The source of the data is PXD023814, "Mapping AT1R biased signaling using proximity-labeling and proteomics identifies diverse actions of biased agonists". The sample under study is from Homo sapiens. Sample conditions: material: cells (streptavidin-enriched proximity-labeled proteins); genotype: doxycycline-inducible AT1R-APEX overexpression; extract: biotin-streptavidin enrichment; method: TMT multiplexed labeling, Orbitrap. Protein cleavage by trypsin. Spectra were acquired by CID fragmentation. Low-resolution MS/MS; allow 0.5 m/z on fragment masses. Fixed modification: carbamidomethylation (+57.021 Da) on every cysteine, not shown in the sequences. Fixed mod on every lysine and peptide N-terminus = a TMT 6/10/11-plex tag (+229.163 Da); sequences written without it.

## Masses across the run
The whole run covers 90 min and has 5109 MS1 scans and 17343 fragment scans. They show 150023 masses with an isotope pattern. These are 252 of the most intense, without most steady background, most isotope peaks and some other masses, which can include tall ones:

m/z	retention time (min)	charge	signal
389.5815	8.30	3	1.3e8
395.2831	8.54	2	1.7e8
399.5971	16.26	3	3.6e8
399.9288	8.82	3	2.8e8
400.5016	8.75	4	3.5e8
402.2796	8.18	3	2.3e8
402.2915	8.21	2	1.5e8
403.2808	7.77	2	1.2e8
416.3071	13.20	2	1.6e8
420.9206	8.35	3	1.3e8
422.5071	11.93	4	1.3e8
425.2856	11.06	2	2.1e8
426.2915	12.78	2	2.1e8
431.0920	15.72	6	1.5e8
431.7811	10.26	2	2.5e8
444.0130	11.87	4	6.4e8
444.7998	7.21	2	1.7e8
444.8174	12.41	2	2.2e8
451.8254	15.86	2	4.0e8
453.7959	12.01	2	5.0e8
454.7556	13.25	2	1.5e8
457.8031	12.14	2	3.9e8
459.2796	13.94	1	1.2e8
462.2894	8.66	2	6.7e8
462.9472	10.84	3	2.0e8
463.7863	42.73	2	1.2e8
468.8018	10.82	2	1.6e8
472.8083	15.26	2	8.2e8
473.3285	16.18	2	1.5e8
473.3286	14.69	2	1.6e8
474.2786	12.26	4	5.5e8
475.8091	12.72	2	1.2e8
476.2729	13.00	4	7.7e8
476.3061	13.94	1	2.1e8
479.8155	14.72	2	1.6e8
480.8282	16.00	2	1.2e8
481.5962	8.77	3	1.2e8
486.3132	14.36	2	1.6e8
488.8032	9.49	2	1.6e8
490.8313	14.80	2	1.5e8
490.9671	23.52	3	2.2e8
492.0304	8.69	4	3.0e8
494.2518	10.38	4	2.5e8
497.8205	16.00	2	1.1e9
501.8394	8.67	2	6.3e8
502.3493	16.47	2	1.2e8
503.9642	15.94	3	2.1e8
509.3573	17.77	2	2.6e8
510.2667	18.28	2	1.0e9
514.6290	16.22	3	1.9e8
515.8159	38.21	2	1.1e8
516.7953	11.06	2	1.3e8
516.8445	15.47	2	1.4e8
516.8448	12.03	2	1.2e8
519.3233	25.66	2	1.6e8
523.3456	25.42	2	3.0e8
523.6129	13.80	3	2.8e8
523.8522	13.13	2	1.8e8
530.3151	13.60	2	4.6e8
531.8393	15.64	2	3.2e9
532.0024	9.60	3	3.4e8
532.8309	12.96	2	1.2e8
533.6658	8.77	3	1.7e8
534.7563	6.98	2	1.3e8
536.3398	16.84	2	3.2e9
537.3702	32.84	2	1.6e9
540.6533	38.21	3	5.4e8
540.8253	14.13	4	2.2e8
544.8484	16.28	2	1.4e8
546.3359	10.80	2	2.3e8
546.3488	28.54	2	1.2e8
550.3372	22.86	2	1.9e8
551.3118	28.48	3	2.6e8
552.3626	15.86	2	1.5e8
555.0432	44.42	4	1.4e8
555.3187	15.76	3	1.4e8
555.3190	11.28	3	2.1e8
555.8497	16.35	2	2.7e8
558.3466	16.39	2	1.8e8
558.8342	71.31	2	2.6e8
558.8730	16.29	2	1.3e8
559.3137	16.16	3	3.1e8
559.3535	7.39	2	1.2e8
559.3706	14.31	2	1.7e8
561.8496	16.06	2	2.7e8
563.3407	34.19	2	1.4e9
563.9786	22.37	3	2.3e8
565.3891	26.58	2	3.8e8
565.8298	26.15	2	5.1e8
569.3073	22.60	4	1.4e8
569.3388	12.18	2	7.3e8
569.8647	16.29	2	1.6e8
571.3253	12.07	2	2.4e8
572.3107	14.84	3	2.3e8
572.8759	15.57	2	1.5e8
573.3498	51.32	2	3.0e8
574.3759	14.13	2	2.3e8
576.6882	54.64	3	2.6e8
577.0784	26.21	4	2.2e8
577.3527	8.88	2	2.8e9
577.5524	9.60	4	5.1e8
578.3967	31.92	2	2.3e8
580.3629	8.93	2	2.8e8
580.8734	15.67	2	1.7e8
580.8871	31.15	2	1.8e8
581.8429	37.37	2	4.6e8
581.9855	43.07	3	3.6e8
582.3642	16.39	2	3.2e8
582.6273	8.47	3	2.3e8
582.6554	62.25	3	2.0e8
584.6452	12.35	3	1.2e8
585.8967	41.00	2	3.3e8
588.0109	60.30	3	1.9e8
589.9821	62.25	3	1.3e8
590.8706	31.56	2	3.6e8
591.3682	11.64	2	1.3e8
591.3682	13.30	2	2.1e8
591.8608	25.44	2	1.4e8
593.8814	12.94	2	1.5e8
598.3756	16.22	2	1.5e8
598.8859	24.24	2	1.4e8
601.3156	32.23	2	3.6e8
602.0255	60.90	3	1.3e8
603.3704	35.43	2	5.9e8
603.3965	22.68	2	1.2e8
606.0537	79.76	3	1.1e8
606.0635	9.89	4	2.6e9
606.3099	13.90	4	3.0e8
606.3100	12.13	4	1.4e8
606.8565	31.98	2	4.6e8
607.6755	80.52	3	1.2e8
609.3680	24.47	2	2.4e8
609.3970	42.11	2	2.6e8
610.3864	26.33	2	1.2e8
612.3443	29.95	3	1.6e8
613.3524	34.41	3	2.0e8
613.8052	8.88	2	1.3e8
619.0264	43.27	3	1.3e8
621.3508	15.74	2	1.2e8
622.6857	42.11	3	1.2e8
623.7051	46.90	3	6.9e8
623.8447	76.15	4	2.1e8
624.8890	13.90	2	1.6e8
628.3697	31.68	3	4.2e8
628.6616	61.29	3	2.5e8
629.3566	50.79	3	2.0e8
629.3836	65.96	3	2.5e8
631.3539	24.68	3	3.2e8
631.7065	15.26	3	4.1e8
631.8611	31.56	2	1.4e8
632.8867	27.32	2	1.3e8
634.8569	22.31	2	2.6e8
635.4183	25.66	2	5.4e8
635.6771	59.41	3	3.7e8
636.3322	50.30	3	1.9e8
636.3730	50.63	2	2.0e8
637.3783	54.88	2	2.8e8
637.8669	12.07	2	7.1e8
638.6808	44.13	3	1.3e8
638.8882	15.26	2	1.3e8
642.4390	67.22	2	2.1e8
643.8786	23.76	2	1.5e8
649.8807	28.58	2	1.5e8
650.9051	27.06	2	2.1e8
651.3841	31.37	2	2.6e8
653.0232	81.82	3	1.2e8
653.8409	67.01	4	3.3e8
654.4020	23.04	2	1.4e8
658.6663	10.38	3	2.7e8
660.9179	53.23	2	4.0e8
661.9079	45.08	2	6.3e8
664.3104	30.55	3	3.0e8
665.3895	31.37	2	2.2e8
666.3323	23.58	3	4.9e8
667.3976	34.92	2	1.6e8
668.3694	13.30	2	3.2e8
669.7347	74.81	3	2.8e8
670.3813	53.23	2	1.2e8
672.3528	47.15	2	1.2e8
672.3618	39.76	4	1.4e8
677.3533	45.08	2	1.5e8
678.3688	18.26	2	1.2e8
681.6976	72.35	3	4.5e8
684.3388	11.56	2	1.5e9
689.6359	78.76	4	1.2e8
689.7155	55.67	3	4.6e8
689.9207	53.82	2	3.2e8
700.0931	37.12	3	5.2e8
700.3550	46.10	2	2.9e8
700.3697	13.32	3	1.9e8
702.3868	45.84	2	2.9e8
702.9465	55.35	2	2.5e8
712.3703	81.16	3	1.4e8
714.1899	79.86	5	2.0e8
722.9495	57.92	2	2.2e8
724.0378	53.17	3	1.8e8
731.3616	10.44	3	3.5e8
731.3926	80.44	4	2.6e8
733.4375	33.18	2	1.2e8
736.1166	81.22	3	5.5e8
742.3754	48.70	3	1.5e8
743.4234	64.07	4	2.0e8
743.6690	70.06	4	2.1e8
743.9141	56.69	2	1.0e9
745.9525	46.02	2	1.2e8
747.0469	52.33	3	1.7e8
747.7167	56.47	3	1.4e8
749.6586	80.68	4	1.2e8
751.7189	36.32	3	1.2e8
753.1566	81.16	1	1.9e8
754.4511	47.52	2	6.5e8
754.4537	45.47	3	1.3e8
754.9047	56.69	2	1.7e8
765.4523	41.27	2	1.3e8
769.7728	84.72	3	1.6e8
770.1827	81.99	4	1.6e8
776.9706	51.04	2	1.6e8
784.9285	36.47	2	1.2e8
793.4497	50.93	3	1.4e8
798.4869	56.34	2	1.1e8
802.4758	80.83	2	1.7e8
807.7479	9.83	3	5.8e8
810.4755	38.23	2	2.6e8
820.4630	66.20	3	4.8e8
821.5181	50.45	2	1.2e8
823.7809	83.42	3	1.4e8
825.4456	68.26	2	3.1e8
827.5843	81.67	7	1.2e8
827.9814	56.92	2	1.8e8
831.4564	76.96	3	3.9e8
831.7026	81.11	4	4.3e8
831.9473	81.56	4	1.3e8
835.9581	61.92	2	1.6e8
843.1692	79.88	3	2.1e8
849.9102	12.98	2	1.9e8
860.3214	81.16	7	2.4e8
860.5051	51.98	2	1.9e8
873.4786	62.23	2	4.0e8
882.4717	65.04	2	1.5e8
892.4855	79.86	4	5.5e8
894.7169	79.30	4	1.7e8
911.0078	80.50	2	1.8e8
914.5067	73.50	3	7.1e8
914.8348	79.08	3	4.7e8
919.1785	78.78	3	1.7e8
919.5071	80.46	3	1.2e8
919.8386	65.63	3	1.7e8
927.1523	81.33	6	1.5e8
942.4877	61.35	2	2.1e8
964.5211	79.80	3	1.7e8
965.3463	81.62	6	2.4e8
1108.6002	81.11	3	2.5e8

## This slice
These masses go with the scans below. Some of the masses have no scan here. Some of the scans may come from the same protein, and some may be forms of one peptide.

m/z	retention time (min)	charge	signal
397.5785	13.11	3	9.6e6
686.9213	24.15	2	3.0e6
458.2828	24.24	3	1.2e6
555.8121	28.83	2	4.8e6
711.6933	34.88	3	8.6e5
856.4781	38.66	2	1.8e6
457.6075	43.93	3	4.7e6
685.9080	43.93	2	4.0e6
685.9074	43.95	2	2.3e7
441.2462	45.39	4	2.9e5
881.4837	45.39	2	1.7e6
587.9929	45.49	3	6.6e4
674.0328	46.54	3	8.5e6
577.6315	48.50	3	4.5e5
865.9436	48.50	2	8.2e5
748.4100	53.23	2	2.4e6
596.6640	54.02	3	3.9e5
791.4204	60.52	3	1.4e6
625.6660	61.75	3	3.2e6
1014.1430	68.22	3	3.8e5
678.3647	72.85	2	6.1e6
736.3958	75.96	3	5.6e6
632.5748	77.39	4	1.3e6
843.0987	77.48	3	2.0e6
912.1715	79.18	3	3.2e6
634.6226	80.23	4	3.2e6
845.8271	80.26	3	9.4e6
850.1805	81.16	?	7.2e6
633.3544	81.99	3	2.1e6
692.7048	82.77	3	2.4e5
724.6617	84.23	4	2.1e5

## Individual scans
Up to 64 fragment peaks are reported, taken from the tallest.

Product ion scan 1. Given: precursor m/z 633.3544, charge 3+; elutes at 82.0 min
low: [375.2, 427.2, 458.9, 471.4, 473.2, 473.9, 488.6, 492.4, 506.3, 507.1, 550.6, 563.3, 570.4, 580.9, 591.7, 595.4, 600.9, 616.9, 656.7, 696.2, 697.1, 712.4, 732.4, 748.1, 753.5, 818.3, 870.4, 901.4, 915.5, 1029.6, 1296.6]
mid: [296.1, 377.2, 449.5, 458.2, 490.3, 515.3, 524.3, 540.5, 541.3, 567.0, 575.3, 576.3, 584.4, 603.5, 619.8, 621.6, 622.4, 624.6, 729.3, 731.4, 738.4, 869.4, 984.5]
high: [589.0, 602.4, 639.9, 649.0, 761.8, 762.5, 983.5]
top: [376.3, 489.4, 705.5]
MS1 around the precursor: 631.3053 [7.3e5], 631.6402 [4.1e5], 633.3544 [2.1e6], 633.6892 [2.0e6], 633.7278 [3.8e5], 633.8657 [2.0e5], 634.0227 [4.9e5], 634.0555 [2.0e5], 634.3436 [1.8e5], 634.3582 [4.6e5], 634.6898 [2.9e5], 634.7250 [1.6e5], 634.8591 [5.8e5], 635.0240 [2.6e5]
Best candidate: FFDVMNPSEILK (firm)
Fragment matches: y1 (376.3), y2 (489.4), y3 (602.4), y4 (731.4), y6 (915.5), y6++ (458.2), y7 (1029.6), y7++ (515.3), y8++ (580.9), b2 (524.3), b4 (738.4), b5 (869.4), b6 (983.5), b6++ (492.4), b9 (1296.6), b9++ (649.0), b10++ (705.5), b8-H2O++ (575.3), b9-H2O++ (639.9), b8++ or y3-H2O (584.4), b11++ or y11++ (761.8), y2 iso1 (490.3), y3 iso1 (603.5), y4 iso1 (732.4), b5 iso1 (870.4), b6 iso1 (984.5)

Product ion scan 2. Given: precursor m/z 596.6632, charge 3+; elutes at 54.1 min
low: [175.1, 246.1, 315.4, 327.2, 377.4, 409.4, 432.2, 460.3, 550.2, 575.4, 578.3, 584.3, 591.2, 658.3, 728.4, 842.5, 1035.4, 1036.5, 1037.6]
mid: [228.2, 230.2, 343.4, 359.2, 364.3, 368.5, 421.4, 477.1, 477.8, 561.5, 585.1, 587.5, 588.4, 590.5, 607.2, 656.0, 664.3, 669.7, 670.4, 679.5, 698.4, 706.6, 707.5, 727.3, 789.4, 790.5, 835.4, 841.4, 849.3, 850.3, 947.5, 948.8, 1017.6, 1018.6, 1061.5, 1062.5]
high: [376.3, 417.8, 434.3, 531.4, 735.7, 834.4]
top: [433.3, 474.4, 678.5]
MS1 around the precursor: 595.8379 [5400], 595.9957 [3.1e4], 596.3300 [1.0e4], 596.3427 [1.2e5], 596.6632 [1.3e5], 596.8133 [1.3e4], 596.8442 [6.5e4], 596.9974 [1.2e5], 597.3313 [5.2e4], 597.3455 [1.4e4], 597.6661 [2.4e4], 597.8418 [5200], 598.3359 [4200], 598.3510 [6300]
Best candidate: ETFQVLNMYGK (firm)
Fragment matches: y1 (376.3), y2 (433.3), y4 (727.3), y5 (841.4), y5++ (421.4), y6++ (477.8), b2 (460.3), b3 (607.2), b5 (834.4), b5++ (417.8), b6 (947.5), b6++ (474.4), b7 (1061.5), b7++ (531.4), b9++ (678.5), y3-H2O (578.3), a2 (432.2), b10++ or y10-H2O++ (706.6), y1 iso1 (377.4), y2 iso1 (434.3), y4 iso1 (728.4), b5 iso1 (835.4), y5 iso1 (842.5), b7 iso1 (1062.5)

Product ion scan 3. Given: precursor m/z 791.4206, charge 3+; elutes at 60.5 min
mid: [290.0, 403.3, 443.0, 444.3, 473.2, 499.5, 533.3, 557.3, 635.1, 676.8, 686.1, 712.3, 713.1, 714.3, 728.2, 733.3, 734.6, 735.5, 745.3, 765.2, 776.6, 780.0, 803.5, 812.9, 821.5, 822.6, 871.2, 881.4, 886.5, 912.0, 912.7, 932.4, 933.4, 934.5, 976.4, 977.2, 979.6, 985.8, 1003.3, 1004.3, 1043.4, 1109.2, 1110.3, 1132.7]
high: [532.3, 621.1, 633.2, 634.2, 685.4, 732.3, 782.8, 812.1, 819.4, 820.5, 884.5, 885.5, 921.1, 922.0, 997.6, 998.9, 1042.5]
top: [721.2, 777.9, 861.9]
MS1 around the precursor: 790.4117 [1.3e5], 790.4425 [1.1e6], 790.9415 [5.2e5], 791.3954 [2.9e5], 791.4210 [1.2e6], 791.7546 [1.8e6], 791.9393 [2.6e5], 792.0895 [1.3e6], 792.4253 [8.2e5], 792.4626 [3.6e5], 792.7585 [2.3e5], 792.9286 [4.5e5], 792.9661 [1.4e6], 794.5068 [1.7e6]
Best candidate: ALAQDGVINEEALSVTELDR (firm)
Fragment matches: y2 (290.0), y3 (403.3), y4 (532.3), y5 (633.2), y6 (732.3), y7 (819.4), y8 (932.4), y10 (1132.7), b7 (884.5), b8 (997.6), b10++ (621.1), b11++ (685.4), b12++ (721.2), b13++ (777.9), b16++ (921.1), b18++ (1042.5), b8-H2O (979.6), b14-H2O++ (812.1), b17-H2O++ (976.4), y4 iso1 (533.3), y5 iso1 (634.2), y6 iso1 (733.3)

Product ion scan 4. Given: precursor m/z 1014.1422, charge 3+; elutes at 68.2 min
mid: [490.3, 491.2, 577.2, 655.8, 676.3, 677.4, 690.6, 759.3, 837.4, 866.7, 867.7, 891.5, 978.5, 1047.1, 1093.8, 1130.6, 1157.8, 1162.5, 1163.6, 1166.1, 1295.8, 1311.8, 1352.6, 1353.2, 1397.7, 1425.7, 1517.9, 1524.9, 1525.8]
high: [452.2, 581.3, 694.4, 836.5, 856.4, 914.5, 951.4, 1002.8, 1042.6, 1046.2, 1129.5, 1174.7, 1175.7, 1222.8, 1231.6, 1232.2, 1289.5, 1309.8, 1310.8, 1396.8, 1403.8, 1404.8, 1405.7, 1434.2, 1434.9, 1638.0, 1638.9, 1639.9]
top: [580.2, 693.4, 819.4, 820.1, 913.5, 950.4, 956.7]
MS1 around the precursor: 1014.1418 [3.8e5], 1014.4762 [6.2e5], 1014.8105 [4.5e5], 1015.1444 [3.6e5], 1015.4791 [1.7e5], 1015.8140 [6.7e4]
Best candidate: FLSVCNPDFSQINCSEGYIQNYR (firm)
Fragment matches: y3 (452.2), y4 (580.2), y5 (693.4), y6 (856.4), y7 (913.5), y8 (1042.6), y9 (1129.5), y10 (1289.5), y11 (1403.8), y12++ (759.3), y14++ (866.7), y17++ (1046.2), b2 (490.3), b3 (577.2), b5 (836.5), b6 (950.4), b8 (1162.5), b9 (1309.8), b10 (1396.8), b11 (1524.9), b12 (1638.0), b12++ (819.4), b14++ (956.7), b18++ (1174.7), b21++ (1352.6), b4 or y5-NH3 (676.3), y4 iso1 (581.3), y5 iso1 (694.4), b5 iso1 (837.4), y7 iso1 (914.5), b6 iso1 (951.4), y9 iso1 (1130.6), b8 iso1 (1163.6), b9 iso1 (1310.8), b10 iso1 (1397.7), y11 iso1 (1404.8), b12 iso1 (1638.9)

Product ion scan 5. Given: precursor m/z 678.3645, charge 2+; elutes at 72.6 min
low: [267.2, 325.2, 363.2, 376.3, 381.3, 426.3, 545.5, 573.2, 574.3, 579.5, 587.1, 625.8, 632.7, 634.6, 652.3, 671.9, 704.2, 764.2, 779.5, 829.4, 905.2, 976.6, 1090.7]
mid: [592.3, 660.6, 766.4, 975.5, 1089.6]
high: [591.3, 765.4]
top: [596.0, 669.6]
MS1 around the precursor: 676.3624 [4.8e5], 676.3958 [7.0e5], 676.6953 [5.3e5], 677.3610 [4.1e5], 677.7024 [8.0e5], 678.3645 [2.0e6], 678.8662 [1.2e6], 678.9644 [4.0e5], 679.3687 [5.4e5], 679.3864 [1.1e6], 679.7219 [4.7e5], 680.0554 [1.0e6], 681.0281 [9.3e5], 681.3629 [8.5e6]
Best candidate: VCYLPLNTF (firm)
Fragment matches: y2 (267.2), y5 (591.3), b3 (652.3), b4 (765.4), b6 (975.5), b7 (1089.6), y5-H2O (573.2), prec-H2O++ (669.6), y5 iso1 (592.3), b4 iso1 (766.4), b6 iso1 (976.6), b7 iso1 (1090.7)

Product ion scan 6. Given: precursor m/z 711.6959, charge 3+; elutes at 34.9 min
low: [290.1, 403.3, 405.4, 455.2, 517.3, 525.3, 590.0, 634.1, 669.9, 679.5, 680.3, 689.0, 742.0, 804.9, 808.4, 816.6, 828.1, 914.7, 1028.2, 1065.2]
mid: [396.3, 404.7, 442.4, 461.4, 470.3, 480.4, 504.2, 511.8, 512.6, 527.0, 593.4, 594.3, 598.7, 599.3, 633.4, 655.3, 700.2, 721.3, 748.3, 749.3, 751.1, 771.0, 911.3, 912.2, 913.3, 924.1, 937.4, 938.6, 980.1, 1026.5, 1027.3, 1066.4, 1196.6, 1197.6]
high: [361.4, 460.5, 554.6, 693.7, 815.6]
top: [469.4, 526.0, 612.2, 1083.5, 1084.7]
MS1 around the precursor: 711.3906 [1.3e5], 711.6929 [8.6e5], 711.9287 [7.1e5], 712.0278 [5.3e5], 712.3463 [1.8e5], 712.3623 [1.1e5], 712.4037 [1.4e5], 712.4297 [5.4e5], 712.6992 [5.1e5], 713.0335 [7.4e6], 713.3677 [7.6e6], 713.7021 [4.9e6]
Best candidate: HLLQSEIGDYDETLDR (firm)
Fragment matches: y2 (290.1), y3 (403.3), y4 (504.2), y5 (633.4), y6 (748.3), y7 (911.3), y8 (1026.5), y9 (1083.5), y10 (1196.6), y10++ (598.7), y13++ (771.0), b2 (480.4), b3 (593.4), b4 (721.3), b4++ (361.4), b5 (808.4), b5++ (404.7), b6 (937.4), b6++ (469.4), b7++ (526.0), b8++ (554.6), b9++ (612.2), b10++ (693.7), b11++ (751.1), b12++ (815.6), b15++ (980.1), b6 iso1 (938.6)

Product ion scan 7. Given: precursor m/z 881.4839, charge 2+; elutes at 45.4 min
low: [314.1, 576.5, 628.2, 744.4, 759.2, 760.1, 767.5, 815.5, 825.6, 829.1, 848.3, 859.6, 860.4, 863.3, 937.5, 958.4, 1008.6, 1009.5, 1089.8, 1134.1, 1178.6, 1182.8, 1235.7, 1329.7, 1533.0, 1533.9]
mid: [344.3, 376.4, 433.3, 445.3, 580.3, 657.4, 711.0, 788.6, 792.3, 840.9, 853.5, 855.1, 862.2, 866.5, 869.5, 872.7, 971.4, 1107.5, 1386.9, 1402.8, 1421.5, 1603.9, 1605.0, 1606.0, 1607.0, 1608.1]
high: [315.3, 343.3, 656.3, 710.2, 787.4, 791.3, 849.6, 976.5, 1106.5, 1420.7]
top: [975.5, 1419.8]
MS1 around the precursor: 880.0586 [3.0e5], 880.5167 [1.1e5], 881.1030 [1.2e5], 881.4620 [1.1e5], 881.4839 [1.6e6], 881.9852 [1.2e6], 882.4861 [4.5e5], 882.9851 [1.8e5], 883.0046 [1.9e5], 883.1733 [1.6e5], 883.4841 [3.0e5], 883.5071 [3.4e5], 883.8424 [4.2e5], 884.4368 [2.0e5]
Best candidate: IPSEMPSPNFGK (firm)
Fragment matches: y1 (376.4), y2 (433.3), y3 (580.3), y5 (791.3), y7 (975.5), y8 (1106.5), y9 (1235.7), y11 (1419.8), y11++ (710.2), b1 (343.3), b4 (656.3), b5 (787.4), b7 (971.4), b10 (1329.7), y7-NH3 (958.4), b6-H2O (866.5), a1 (315.3), prec-H2O++ (872.7), b4 iso1 (657.4), y5 iso1 (792.3), y7 iso1 (976.5), y8 iso1 (1107.5), y11 iso1 (1420.7)

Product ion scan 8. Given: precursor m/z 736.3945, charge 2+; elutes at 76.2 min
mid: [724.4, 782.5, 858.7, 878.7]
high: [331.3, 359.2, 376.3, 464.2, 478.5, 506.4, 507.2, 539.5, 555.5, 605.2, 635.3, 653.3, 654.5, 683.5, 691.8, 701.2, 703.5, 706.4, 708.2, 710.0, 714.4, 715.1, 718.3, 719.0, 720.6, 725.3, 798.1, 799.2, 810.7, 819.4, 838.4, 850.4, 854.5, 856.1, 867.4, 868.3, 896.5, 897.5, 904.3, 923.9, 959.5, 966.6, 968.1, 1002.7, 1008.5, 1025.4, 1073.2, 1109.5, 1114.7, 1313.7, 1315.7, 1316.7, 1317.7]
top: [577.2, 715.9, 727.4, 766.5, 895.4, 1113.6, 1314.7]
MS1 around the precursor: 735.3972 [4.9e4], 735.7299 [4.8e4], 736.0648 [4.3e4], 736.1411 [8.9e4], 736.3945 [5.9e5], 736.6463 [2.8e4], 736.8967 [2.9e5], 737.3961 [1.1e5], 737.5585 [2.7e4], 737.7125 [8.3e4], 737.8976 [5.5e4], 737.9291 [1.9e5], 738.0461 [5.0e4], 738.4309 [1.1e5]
Best candidate: EFFLELTMGR (firm)
Fragment matches: y4 (464.2), y5 (577.2), y6 (706.4), y7 (819.4), y8 (966.6), y9 (1113.6), b1 (359.2), b2 (506.4), b3 (653.3), b4 (766.5), b5 (895.4), b6 (1008.5), b7 (1109.5), b3-H2O (635.3), a1 (331.3), a5 (867.4), prec-H2O++ (727.4), b2 iso1 (507.2), b5 iso1 (896.5), y9 iso1 (1114.7)

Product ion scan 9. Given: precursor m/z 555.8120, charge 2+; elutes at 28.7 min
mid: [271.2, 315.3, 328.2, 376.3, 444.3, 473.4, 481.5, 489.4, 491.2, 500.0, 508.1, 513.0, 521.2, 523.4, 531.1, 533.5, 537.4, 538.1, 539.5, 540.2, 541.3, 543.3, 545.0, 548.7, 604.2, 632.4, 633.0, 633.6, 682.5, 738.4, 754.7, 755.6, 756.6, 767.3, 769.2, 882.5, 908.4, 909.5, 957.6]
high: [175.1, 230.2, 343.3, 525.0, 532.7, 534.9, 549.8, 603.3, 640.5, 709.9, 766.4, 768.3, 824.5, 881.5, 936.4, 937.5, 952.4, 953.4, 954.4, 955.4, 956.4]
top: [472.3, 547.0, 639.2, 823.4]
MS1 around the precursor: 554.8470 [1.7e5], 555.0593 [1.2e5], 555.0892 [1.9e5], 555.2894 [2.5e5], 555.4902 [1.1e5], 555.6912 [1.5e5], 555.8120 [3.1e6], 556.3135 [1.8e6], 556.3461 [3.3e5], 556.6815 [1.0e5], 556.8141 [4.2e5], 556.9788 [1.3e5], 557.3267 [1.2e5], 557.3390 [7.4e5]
Best candidate: LEMYGIR (firm)
Fragment matches: y1 (175.1), y4 (508.1), y5 (639.2), y6 (768.3), b1 (343.3), b2 (472.3), b3 (603.3), b4 (766.4), b5 (823.4), b6 (936.4), y2-NH3 (271.2), y3-NH3 (328.2), y4-NH3 (491.2), a1 (315.3), a2 (444.3), a4 (738.4), prec-H2O++ (547.0), b2 iso1 (473.4), b3 iso1 (604.2), b4 iso1 (767.3), y6 iso1 (769.2), b5 iso1 (824.5), b6 iso1 (937.5)

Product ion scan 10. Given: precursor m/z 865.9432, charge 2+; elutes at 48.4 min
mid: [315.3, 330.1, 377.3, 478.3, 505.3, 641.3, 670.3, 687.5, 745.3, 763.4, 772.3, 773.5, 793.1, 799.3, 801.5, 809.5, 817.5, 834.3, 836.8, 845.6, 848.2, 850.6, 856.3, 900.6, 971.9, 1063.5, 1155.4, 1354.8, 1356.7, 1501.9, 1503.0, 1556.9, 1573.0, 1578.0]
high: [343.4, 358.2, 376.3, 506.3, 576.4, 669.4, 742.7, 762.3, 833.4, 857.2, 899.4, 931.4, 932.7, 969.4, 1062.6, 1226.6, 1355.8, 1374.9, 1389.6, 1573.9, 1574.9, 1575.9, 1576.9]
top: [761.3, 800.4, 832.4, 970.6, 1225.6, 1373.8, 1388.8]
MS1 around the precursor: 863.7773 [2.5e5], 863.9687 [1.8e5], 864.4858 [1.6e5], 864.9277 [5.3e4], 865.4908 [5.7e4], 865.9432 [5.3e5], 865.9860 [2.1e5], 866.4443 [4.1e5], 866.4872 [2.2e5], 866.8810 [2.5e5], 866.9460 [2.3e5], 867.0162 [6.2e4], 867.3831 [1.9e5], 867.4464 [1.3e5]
Best candidate: LYYMVAPSAEAMR (firm)
Fragment matches: y7 (761.3), y8 (832.4), y9 (931.4), y10 (1062.6), y12 (1388.8), b1 (343.4), b3 (669.4), b4 (800.4), b5 (899.4), b6 (970.6), b10 (1354.8), b12 (1556.9), a1 (315.3), a2 (478.3), a3 (641.3), a4 (772.3), b2 or y4 (506.3), y11 or b9 (1225.6), prec-H2O++ (857.2), b3 iso1 (670.3), y7 iso1 (762.3), b4 iso1 (801.5), y8 iso1 (833.4), b5 iso1 (900.6), y10 iso1 (1063.5), y12 iso1 (1389.6)

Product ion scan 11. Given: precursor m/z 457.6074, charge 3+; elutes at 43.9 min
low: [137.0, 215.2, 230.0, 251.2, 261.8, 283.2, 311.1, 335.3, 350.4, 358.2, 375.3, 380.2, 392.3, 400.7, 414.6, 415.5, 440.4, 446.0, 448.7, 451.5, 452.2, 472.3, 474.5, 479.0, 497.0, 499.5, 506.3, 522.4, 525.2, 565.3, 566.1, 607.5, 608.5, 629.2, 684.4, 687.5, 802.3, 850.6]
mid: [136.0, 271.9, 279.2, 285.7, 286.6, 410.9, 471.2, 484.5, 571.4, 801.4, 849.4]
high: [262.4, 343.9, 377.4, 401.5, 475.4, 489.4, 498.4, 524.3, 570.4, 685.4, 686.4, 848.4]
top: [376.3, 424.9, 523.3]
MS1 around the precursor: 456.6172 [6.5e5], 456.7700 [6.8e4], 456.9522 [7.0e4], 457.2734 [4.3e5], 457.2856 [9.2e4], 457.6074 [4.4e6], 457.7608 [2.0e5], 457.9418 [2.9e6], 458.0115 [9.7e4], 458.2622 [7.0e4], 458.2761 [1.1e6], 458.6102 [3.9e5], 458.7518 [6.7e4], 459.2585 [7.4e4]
Best candidate: QLVDYFK (firm)
Fragment matches: y1 (376.3), y2 (523.3), y2++ (262.4), y3 (686.4), y4 (801.4), y4++ (401.5), b2 (471.2), b3 (570.4), b3++ (285.7), b4 (685.4), b5 (848.4), b5++ (424.9), b6++ (498.4), b6-H2O++ (489.4), imm(Y) (136.0), y1 iso1 (377.4), b2 iso1 (472.3), y2 iso1 (524.3), b3 iso1 (571.4), y3 iso1 (687.5), y4 iso1 (802.3), b5 iso1 (849.4)

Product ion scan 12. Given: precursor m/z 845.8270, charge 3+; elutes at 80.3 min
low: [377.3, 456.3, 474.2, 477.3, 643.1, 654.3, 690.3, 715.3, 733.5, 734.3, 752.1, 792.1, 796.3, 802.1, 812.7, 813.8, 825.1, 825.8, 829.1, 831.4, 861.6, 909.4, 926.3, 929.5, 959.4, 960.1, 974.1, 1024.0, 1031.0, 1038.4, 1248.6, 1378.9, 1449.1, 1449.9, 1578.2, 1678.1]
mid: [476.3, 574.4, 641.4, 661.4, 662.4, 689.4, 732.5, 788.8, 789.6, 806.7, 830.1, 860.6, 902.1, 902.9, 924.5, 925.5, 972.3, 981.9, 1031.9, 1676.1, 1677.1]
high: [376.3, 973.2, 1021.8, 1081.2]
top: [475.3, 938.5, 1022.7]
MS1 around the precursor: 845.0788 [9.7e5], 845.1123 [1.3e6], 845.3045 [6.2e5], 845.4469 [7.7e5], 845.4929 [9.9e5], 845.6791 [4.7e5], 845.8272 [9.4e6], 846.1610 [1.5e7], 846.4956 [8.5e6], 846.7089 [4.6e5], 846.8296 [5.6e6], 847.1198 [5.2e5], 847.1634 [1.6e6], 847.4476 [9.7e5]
Best candidate: LLGQPWPLNEAQVQASVVK (firm)
Fragment matches: y1 (376.3), y2 (475.3), y3 (574.4), y4 (661.4), y5 (732.5), y6 (860.6), y13++ (806.7), b2 (456.3), b4 (641.4), b6 (924.5), b10++ (689.4), b15++ (938.5), b17++ (1031.0), b17-H2O++ or b7 (1021.8), y1 iso1 (377.3), y2 iso1 (476.3), y4 iso1 (662.4), y5 iso1 (733.5), y6 iso1 (861.6), b6 iso1 (925.5)

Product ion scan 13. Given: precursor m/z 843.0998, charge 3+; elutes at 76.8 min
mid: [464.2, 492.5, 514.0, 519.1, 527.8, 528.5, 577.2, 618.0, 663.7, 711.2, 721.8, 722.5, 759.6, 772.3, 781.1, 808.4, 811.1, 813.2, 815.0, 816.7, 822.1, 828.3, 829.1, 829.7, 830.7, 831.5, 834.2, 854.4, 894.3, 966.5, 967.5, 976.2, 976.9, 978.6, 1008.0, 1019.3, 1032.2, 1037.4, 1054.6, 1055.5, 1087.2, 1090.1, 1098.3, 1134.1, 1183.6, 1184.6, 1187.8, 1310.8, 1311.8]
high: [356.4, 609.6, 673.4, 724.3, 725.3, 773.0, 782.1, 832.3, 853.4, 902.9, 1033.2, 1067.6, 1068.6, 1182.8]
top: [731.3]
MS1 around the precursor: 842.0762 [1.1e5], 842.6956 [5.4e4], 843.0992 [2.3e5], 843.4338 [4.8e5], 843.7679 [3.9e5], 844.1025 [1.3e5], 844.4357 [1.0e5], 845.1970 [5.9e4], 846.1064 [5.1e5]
Best candidate: LRPDANSAYQDTLEFLMASR (firm)
Fragment matches: y4 (464.2), y5 (577.2), y6 (724.3), y7 (853.4), y9 (1067.6), y11 (1310.8), y14++ (816.7), b4 (711.2), b4++ (356.4), b7++ (492.5), b8 (1054.6), b8++ (527.8), b9++ (609.6), b10++ (673.4), b11++ (731.3), b14++ (902.9), b15++ (976.2), b17++ (1098.3), b8-NH3 (1037.4), b11-H2O++ (721.8), b13-H2O++ (829.1), y8 or y17++ (966.5), y7 iso1 (854.4), b8 iso1 (1055.5), y9 iso1 (1068.6), y11 iso1 (1311.8)

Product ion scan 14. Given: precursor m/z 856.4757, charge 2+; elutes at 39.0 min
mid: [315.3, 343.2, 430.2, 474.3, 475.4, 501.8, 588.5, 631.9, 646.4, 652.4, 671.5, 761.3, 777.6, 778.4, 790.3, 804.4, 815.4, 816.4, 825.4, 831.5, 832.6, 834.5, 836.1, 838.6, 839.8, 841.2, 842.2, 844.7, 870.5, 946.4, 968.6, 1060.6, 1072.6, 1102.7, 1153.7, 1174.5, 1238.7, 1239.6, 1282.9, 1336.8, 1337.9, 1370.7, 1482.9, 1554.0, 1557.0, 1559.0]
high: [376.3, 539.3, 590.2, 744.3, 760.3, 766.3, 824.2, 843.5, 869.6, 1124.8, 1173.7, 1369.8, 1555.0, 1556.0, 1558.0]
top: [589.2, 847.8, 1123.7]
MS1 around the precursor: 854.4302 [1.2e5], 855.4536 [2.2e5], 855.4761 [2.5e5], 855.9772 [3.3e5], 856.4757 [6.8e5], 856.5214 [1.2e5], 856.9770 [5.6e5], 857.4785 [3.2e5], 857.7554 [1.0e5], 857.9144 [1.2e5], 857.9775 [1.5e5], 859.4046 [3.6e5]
Best candidate: LMDGNVSNIYK (firm)
Fragment matches: y1 (376.3), y2 (539.3), y3 (652.4), y4 (766.3), y8 (1123.7), y9 (1238.7), y10 (1369.8), b1 (343.2), b2 (474.3), b3 (589.2), b4 (646.4), b5 (760.3), b7 (946.4), b8 (1060.6), b9 (1173.7), b10 (1336.8), a1 (315.3), a6 (831.5), prec-H2O++ (847.8), b3 iso1 (590.2), b5 iso1 (761.3), y8 iso1 (1124.8), y9 iso1 (1239.6), b10 iso1 (1337.9), y10 iso1 (1370.7)

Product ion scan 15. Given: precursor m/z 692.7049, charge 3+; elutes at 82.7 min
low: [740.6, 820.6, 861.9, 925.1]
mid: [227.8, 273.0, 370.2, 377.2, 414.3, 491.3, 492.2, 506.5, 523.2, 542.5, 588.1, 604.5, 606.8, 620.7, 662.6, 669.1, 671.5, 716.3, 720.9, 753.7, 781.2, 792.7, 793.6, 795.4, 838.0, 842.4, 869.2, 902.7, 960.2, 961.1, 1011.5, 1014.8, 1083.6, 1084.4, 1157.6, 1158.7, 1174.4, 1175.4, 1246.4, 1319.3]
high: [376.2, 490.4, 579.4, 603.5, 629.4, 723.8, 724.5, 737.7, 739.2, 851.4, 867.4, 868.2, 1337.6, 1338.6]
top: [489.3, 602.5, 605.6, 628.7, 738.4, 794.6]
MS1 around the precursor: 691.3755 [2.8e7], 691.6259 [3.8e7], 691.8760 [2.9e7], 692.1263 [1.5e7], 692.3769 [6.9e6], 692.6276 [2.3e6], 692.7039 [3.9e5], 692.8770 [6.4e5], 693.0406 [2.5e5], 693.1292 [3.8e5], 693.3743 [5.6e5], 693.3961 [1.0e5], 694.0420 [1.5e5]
Best candidate: FDLFDFCYHLLK (firm)
Fragment matches: y1 (376.2), y2 (489.3), y3 (602.5), y4++ (370.2), y7++ (605.6), y10++ (792.7), b2 (492.2), b5 (867.4), b7 (1174.4), b8 (1337.6), b9++ (737.7), b10++ (794.6), b11++ (851.4), y2 iso1 (490.4), y3 iso1 (603.5), b5 iso1 (868.2), b8 iso1 (1338.6)

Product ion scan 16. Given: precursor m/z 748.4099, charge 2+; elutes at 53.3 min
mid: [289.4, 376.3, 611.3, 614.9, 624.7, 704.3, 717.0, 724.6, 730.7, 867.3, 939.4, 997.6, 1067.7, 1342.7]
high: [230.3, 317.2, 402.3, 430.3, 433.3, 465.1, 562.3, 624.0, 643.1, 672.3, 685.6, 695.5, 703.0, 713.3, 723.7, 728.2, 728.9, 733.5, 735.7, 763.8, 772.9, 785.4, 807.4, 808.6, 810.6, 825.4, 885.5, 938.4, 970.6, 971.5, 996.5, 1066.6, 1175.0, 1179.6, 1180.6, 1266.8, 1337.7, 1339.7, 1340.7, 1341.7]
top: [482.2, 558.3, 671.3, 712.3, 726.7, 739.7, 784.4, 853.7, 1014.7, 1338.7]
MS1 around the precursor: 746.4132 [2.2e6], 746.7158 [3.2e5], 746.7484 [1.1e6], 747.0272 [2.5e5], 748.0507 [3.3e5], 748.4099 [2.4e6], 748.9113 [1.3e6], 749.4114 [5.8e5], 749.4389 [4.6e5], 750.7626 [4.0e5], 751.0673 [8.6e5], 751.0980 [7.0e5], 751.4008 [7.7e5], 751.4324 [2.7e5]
Best candidate: SLQLITECFR (firm)
Fragment matches: y3 (482.2), y4 (611.3), y5 (712.3), y6 (825.4), y7 (938.4), y8 (1066.6), y9 (1179.6), b1 (317.2), b2 (430.3), b3 (558.3), b4 (671.3), b5 (784.4), b6 (885.5), b7 (1014.7), y3-NH3 (465.1), y6-H2O (807.4), b7-H2O (996.5), a1 (289.4), a2 (402.3), prec-H2O++ (739.7), b4 iso1 (672.3), y5 iso1 (713.3), b5 iso1 (785.4), y7 iso1 (939.4), y8 iso1 (1067.7)

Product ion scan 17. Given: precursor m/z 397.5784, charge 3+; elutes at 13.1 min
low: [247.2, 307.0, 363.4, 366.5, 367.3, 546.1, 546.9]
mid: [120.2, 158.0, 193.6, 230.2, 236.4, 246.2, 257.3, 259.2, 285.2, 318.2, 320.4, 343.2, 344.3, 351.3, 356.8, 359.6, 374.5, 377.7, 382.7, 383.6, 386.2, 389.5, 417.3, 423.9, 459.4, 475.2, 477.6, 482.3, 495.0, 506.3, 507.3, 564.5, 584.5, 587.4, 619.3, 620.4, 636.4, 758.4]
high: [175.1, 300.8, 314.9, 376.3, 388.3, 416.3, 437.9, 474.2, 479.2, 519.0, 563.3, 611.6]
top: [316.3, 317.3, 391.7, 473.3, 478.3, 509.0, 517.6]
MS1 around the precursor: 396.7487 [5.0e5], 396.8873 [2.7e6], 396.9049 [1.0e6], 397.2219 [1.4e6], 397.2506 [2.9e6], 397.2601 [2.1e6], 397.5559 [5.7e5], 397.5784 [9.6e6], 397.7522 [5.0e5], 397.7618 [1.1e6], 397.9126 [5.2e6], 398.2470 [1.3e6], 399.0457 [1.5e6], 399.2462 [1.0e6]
Best candidate: RLEFVAAR (firm)
Fragment matches: y1 (175.1), y2 (246.2), y4 (416.3), y5 (563.3), b1 (386.2), b3++ (314.9), b4++ (388.3), b5++ (437.9), b6++ (473.3), b7++ (509.0), b2-NH3 (482.3), prec-H2O+++ (391.7), imm(F) (120.2), y4 iso1 (417.3)

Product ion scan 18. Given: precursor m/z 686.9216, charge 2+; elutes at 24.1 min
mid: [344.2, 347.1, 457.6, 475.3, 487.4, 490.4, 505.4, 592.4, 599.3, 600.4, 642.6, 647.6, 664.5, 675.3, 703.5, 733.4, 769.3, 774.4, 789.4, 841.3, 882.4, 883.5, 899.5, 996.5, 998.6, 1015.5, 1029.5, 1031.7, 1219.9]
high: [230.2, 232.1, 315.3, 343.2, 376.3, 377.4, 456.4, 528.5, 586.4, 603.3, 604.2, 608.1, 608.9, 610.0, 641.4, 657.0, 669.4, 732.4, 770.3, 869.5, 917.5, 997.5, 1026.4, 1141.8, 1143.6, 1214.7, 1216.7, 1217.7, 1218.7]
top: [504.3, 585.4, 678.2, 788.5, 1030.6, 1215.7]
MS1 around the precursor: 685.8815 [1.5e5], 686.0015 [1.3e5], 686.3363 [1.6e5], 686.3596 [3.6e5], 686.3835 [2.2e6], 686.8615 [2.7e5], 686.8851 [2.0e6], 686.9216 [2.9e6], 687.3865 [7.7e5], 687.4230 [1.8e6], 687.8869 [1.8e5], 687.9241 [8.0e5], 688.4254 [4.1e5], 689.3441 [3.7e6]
Best candidate: ILEFHQK (firm)
Fragment matches: y1 (376.3), y2 (504.3), y3 (641.4), y4 (788.5), y5 (917.5), y6 (1030.6), b1 (343.2), b2 (456.4), b3 (585.4), b4 (732.4), b5 (869.5), b6 (997.5), y5-H2O (899.5), a1 (315.3), prec-H2O++ (678.2), y1 iso1 (377.4), b2 iso1 (457.6), y2 iso1 (505.4), b3 iso1 (586.4), b4 iso1 (733.4), y4 iso1 (789.4), b6 iso1 (998.6), y6 iso1 (1031.7)

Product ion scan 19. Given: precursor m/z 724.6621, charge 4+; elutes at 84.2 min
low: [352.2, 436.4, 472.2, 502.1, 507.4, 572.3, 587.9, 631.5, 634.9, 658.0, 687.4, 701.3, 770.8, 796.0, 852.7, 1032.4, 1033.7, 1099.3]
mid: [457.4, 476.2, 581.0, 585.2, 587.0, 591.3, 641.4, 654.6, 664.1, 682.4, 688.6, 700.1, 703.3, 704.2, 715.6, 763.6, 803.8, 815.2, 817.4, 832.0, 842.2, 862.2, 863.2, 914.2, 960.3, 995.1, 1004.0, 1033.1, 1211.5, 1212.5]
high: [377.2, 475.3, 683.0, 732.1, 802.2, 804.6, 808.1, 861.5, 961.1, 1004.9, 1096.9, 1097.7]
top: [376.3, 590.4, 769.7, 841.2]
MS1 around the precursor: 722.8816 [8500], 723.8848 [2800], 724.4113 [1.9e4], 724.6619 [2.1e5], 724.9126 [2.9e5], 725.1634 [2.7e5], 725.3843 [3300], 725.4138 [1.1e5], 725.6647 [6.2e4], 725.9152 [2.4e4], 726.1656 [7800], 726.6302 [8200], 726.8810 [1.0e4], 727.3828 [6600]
Best candidate: LVFDIPVFHPLVDPTSGELDVK (firm)
Fragment matches: y1 (376.3), y2 (475.3), y3 (590.4), y4 (703.3), b5 (817.4), b12++ (803.8), b13++ (861.5), b15++ (960.3), b16++ (1004.0), b20++ (1211.5), y19+++ or b19+++ (769.7), y18++ or b18++ (1096.9), y1 iso1 (377.2), y2 iso1 (476.2), y3 iso1 (591.3)

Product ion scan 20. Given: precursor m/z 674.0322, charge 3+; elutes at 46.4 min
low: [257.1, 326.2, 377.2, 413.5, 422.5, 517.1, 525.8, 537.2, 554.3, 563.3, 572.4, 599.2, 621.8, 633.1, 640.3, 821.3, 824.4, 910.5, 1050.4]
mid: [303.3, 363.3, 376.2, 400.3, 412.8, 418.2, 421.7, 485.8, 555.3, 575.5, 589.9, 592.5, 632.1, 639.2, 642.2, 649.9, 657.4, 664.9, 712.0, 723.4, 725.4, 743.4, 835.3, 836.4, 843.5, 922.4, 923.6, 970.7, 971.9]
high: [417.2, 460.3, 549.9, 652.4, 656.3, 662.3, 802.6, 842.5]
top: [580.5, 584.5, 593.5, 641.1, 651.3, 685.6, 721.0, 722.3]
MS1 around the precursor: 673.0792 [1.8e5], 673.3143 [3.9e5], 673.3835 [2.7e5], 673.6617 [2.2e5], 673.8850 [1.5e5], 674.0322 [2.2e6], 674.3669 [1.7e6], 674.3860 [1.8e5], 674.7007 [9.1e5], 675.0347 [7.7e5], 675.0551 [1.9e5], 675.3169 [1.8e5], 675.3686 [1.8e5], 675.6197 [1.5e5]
Best candidate: MVPVSVQQSLAAYNQR (firm)
Fragment matches: y2 (303.3), y3 (417.2), y5 (651.3), y5++ (326.2), y6 (722.3), y7 (835.3), y8 (922.4), y9 (1050.4), y9++ (525.8), y10++ (589.9), b2 (460.3), b4 (656.3), b5 (743.4), b6 (842.5), b7 (970.7), b8++ (549.9), b9++ (593.5), b10++ (649.9), b11++ (685.6), b12++ (721.0), b13++ (802.6), b5-H2O (725.4), b6-H2O (824.4), b9-H2O++ (584.5), b10-H2O++ (641.1), y5 iso1 (652.4), b4 iso1 (657.4), y6 iso1 (723.4), b6 iso1 (843.5)

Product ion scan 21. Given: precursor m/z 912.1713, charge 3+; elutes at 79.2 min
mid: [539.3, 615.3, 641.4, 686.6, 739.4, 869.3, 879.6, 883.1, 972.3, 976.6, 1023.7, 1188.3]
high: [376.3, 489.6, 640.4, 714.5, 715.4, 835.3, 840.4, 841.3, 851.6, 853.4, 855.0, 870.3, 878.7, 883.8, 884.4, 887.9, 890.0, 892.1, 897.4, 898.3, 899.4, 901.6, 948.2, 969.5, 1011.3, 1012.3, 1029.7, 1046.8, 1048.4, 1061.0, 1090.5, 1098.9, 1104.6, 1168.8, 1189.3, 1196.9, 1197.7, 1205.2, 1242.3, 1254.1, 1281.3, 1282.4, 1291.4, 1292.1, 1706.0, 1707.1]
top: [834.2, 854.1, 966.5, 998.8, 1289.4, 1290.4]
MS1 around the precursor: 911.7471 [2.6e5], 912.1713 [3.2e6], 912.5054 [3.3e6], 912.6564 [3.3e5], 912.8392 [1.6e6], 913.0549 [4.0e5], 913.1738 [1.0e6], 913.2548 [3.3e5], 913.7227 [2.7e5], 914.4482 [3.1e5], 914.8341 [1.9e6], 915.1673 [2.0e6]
Best candidate: LGQSVTTIPTVGFNVETVTYK, carrying a sodium ion in place of a proton (+21.982 Da) at an undetermined site (good)
Fragment matches: y1 (376.3), y2 (539.3), y3 (640.4), y4 (739.4), y5 (840.4), y7 (1090.5), y13 (1706.0), y13++ (853.4), y16++ (1011.3), y17++ (1061.0), y18++ (1104.6), y20++ (1196.9), b4 (615.3), b5 (714.5), b8 (1029.7), b16++ (948.2), b17++ (998.8), b18++ (1048.4), b19++ (1098.9), y3 iso1 (641.4), y5 iso1 (841.3)

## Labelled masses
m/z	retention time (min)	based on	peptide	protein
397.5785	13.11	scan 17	RLEFVAAR	PVR
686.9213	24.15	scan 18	ILEFHQK	FARP2
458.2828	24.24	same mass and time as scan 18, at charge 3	ILEFHQK	FARP2
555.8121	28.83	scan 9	LEMYGIR	FARP1 (or a close relative)
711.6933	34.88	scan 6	HLLQSEIGDYDETLDR	FARP2
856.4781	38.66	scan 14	LMDGNVSNIYK	CYFIP2
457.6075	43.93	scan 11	QLVDYFK	FARP2
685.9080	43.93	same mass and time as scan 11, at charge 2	QLVDYFK	FARP2
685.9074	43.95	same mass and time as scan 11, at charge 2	QLVDYFK	FARP2
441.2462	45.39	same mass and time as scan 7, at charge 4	IPSEMPSPNFGK	SLC6A15
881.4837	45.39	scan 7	IPSEMPSPNFGK	SLC6A15
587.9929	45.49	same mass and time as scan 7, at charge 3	IPSEMPSPNFGK	SLC6A15
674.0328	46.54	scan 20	MVPVSVQQSLAAYNQR	PDCD6IP
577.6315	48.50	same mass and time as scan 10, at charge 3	LYYMVAPSAEAMR	PHLDB1
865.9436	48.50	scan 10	LYYMVAPSAEAMR	PHLDB1
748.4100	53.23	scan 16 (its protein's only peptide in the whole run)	SLQLITECFR	ATXN10 (rests on one peptide)
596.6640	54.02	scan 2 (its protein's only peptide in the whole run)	ETFQVLNMYGK	SUPT5H (rests on one peptide)
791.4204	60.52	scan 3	ALAQDGVINEEALSVTELDR	PDCD6IP
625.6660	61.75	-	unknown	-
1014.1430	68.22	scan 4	FLSVCNPDFSQINCSEGYIQNYR	PLPP3
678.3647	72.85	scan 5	VCYLPLNTF	FARP1 (or a close relative)
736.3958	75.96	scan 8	EFFLELTMGR	CYFIP2 (or a close relative)
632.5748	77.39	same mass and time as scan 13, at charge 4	LRPDANSAYQDTLEFLMASR	FARP1
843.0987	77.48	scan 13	LRPDANSAYQDTLEFLMASR	FARP1
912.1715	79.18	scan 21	LGQSVTTIPTVGFNVETVTYK, carrying a sodium ion in place of a proton (+21.982 Da) at an undetermined site	ARF6
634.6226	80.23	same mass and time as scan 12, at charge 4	LLGQPWPLNEAQVQASVVK	TCOF1
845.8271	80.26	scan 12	LLGQPWPLNEAQVQASVVK	TCOF1
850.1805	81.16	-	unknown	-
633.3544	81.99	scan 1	FFDVMNPSEILK	SCARB1
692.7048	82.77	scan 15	FDLFDFCYHLLK	CYFIP2
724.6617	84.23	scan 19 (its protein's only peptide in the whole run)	LVFDIPVFHPLVDPTSGELDVK	AKTIP (rests on one peptide)

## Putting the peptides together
- Scans 3 and 20: 2 peptides of Programmed cell death 6-interacting protein (PDCD6IP, Q8WUM4). These scans cover residues 358-373 and 587-606 of its 868 residues.
- Scans 5, 9 and 13: 3 peptides of FERM, ARHGEF and pleckstrin domain-containing protein 1 (FARP1, Q9Y4F1). These scans cover residues 222-228, 280-299 and 673-681 of its 1045 residues. 2 of the peptides could also come from a close relative.
- Scans 6, 11 and 18: 3 peptides of FERM, ARHGEF and pleckstrin domain-containing protein 2 (FARP2, O94887). These scans cover residues 166-181, 200-206 and 350-356 of its 1054 residues.
- Scans 8, 14 and 15: 3 peptides of Cytoplasmic FMR1-interacting protein 2 (CYFIP2, Q96F07). These scans cover residues 273-283, 649-658 and 1198-1209 of its 1278 residues. 1 of the peptides could also come from a close relative.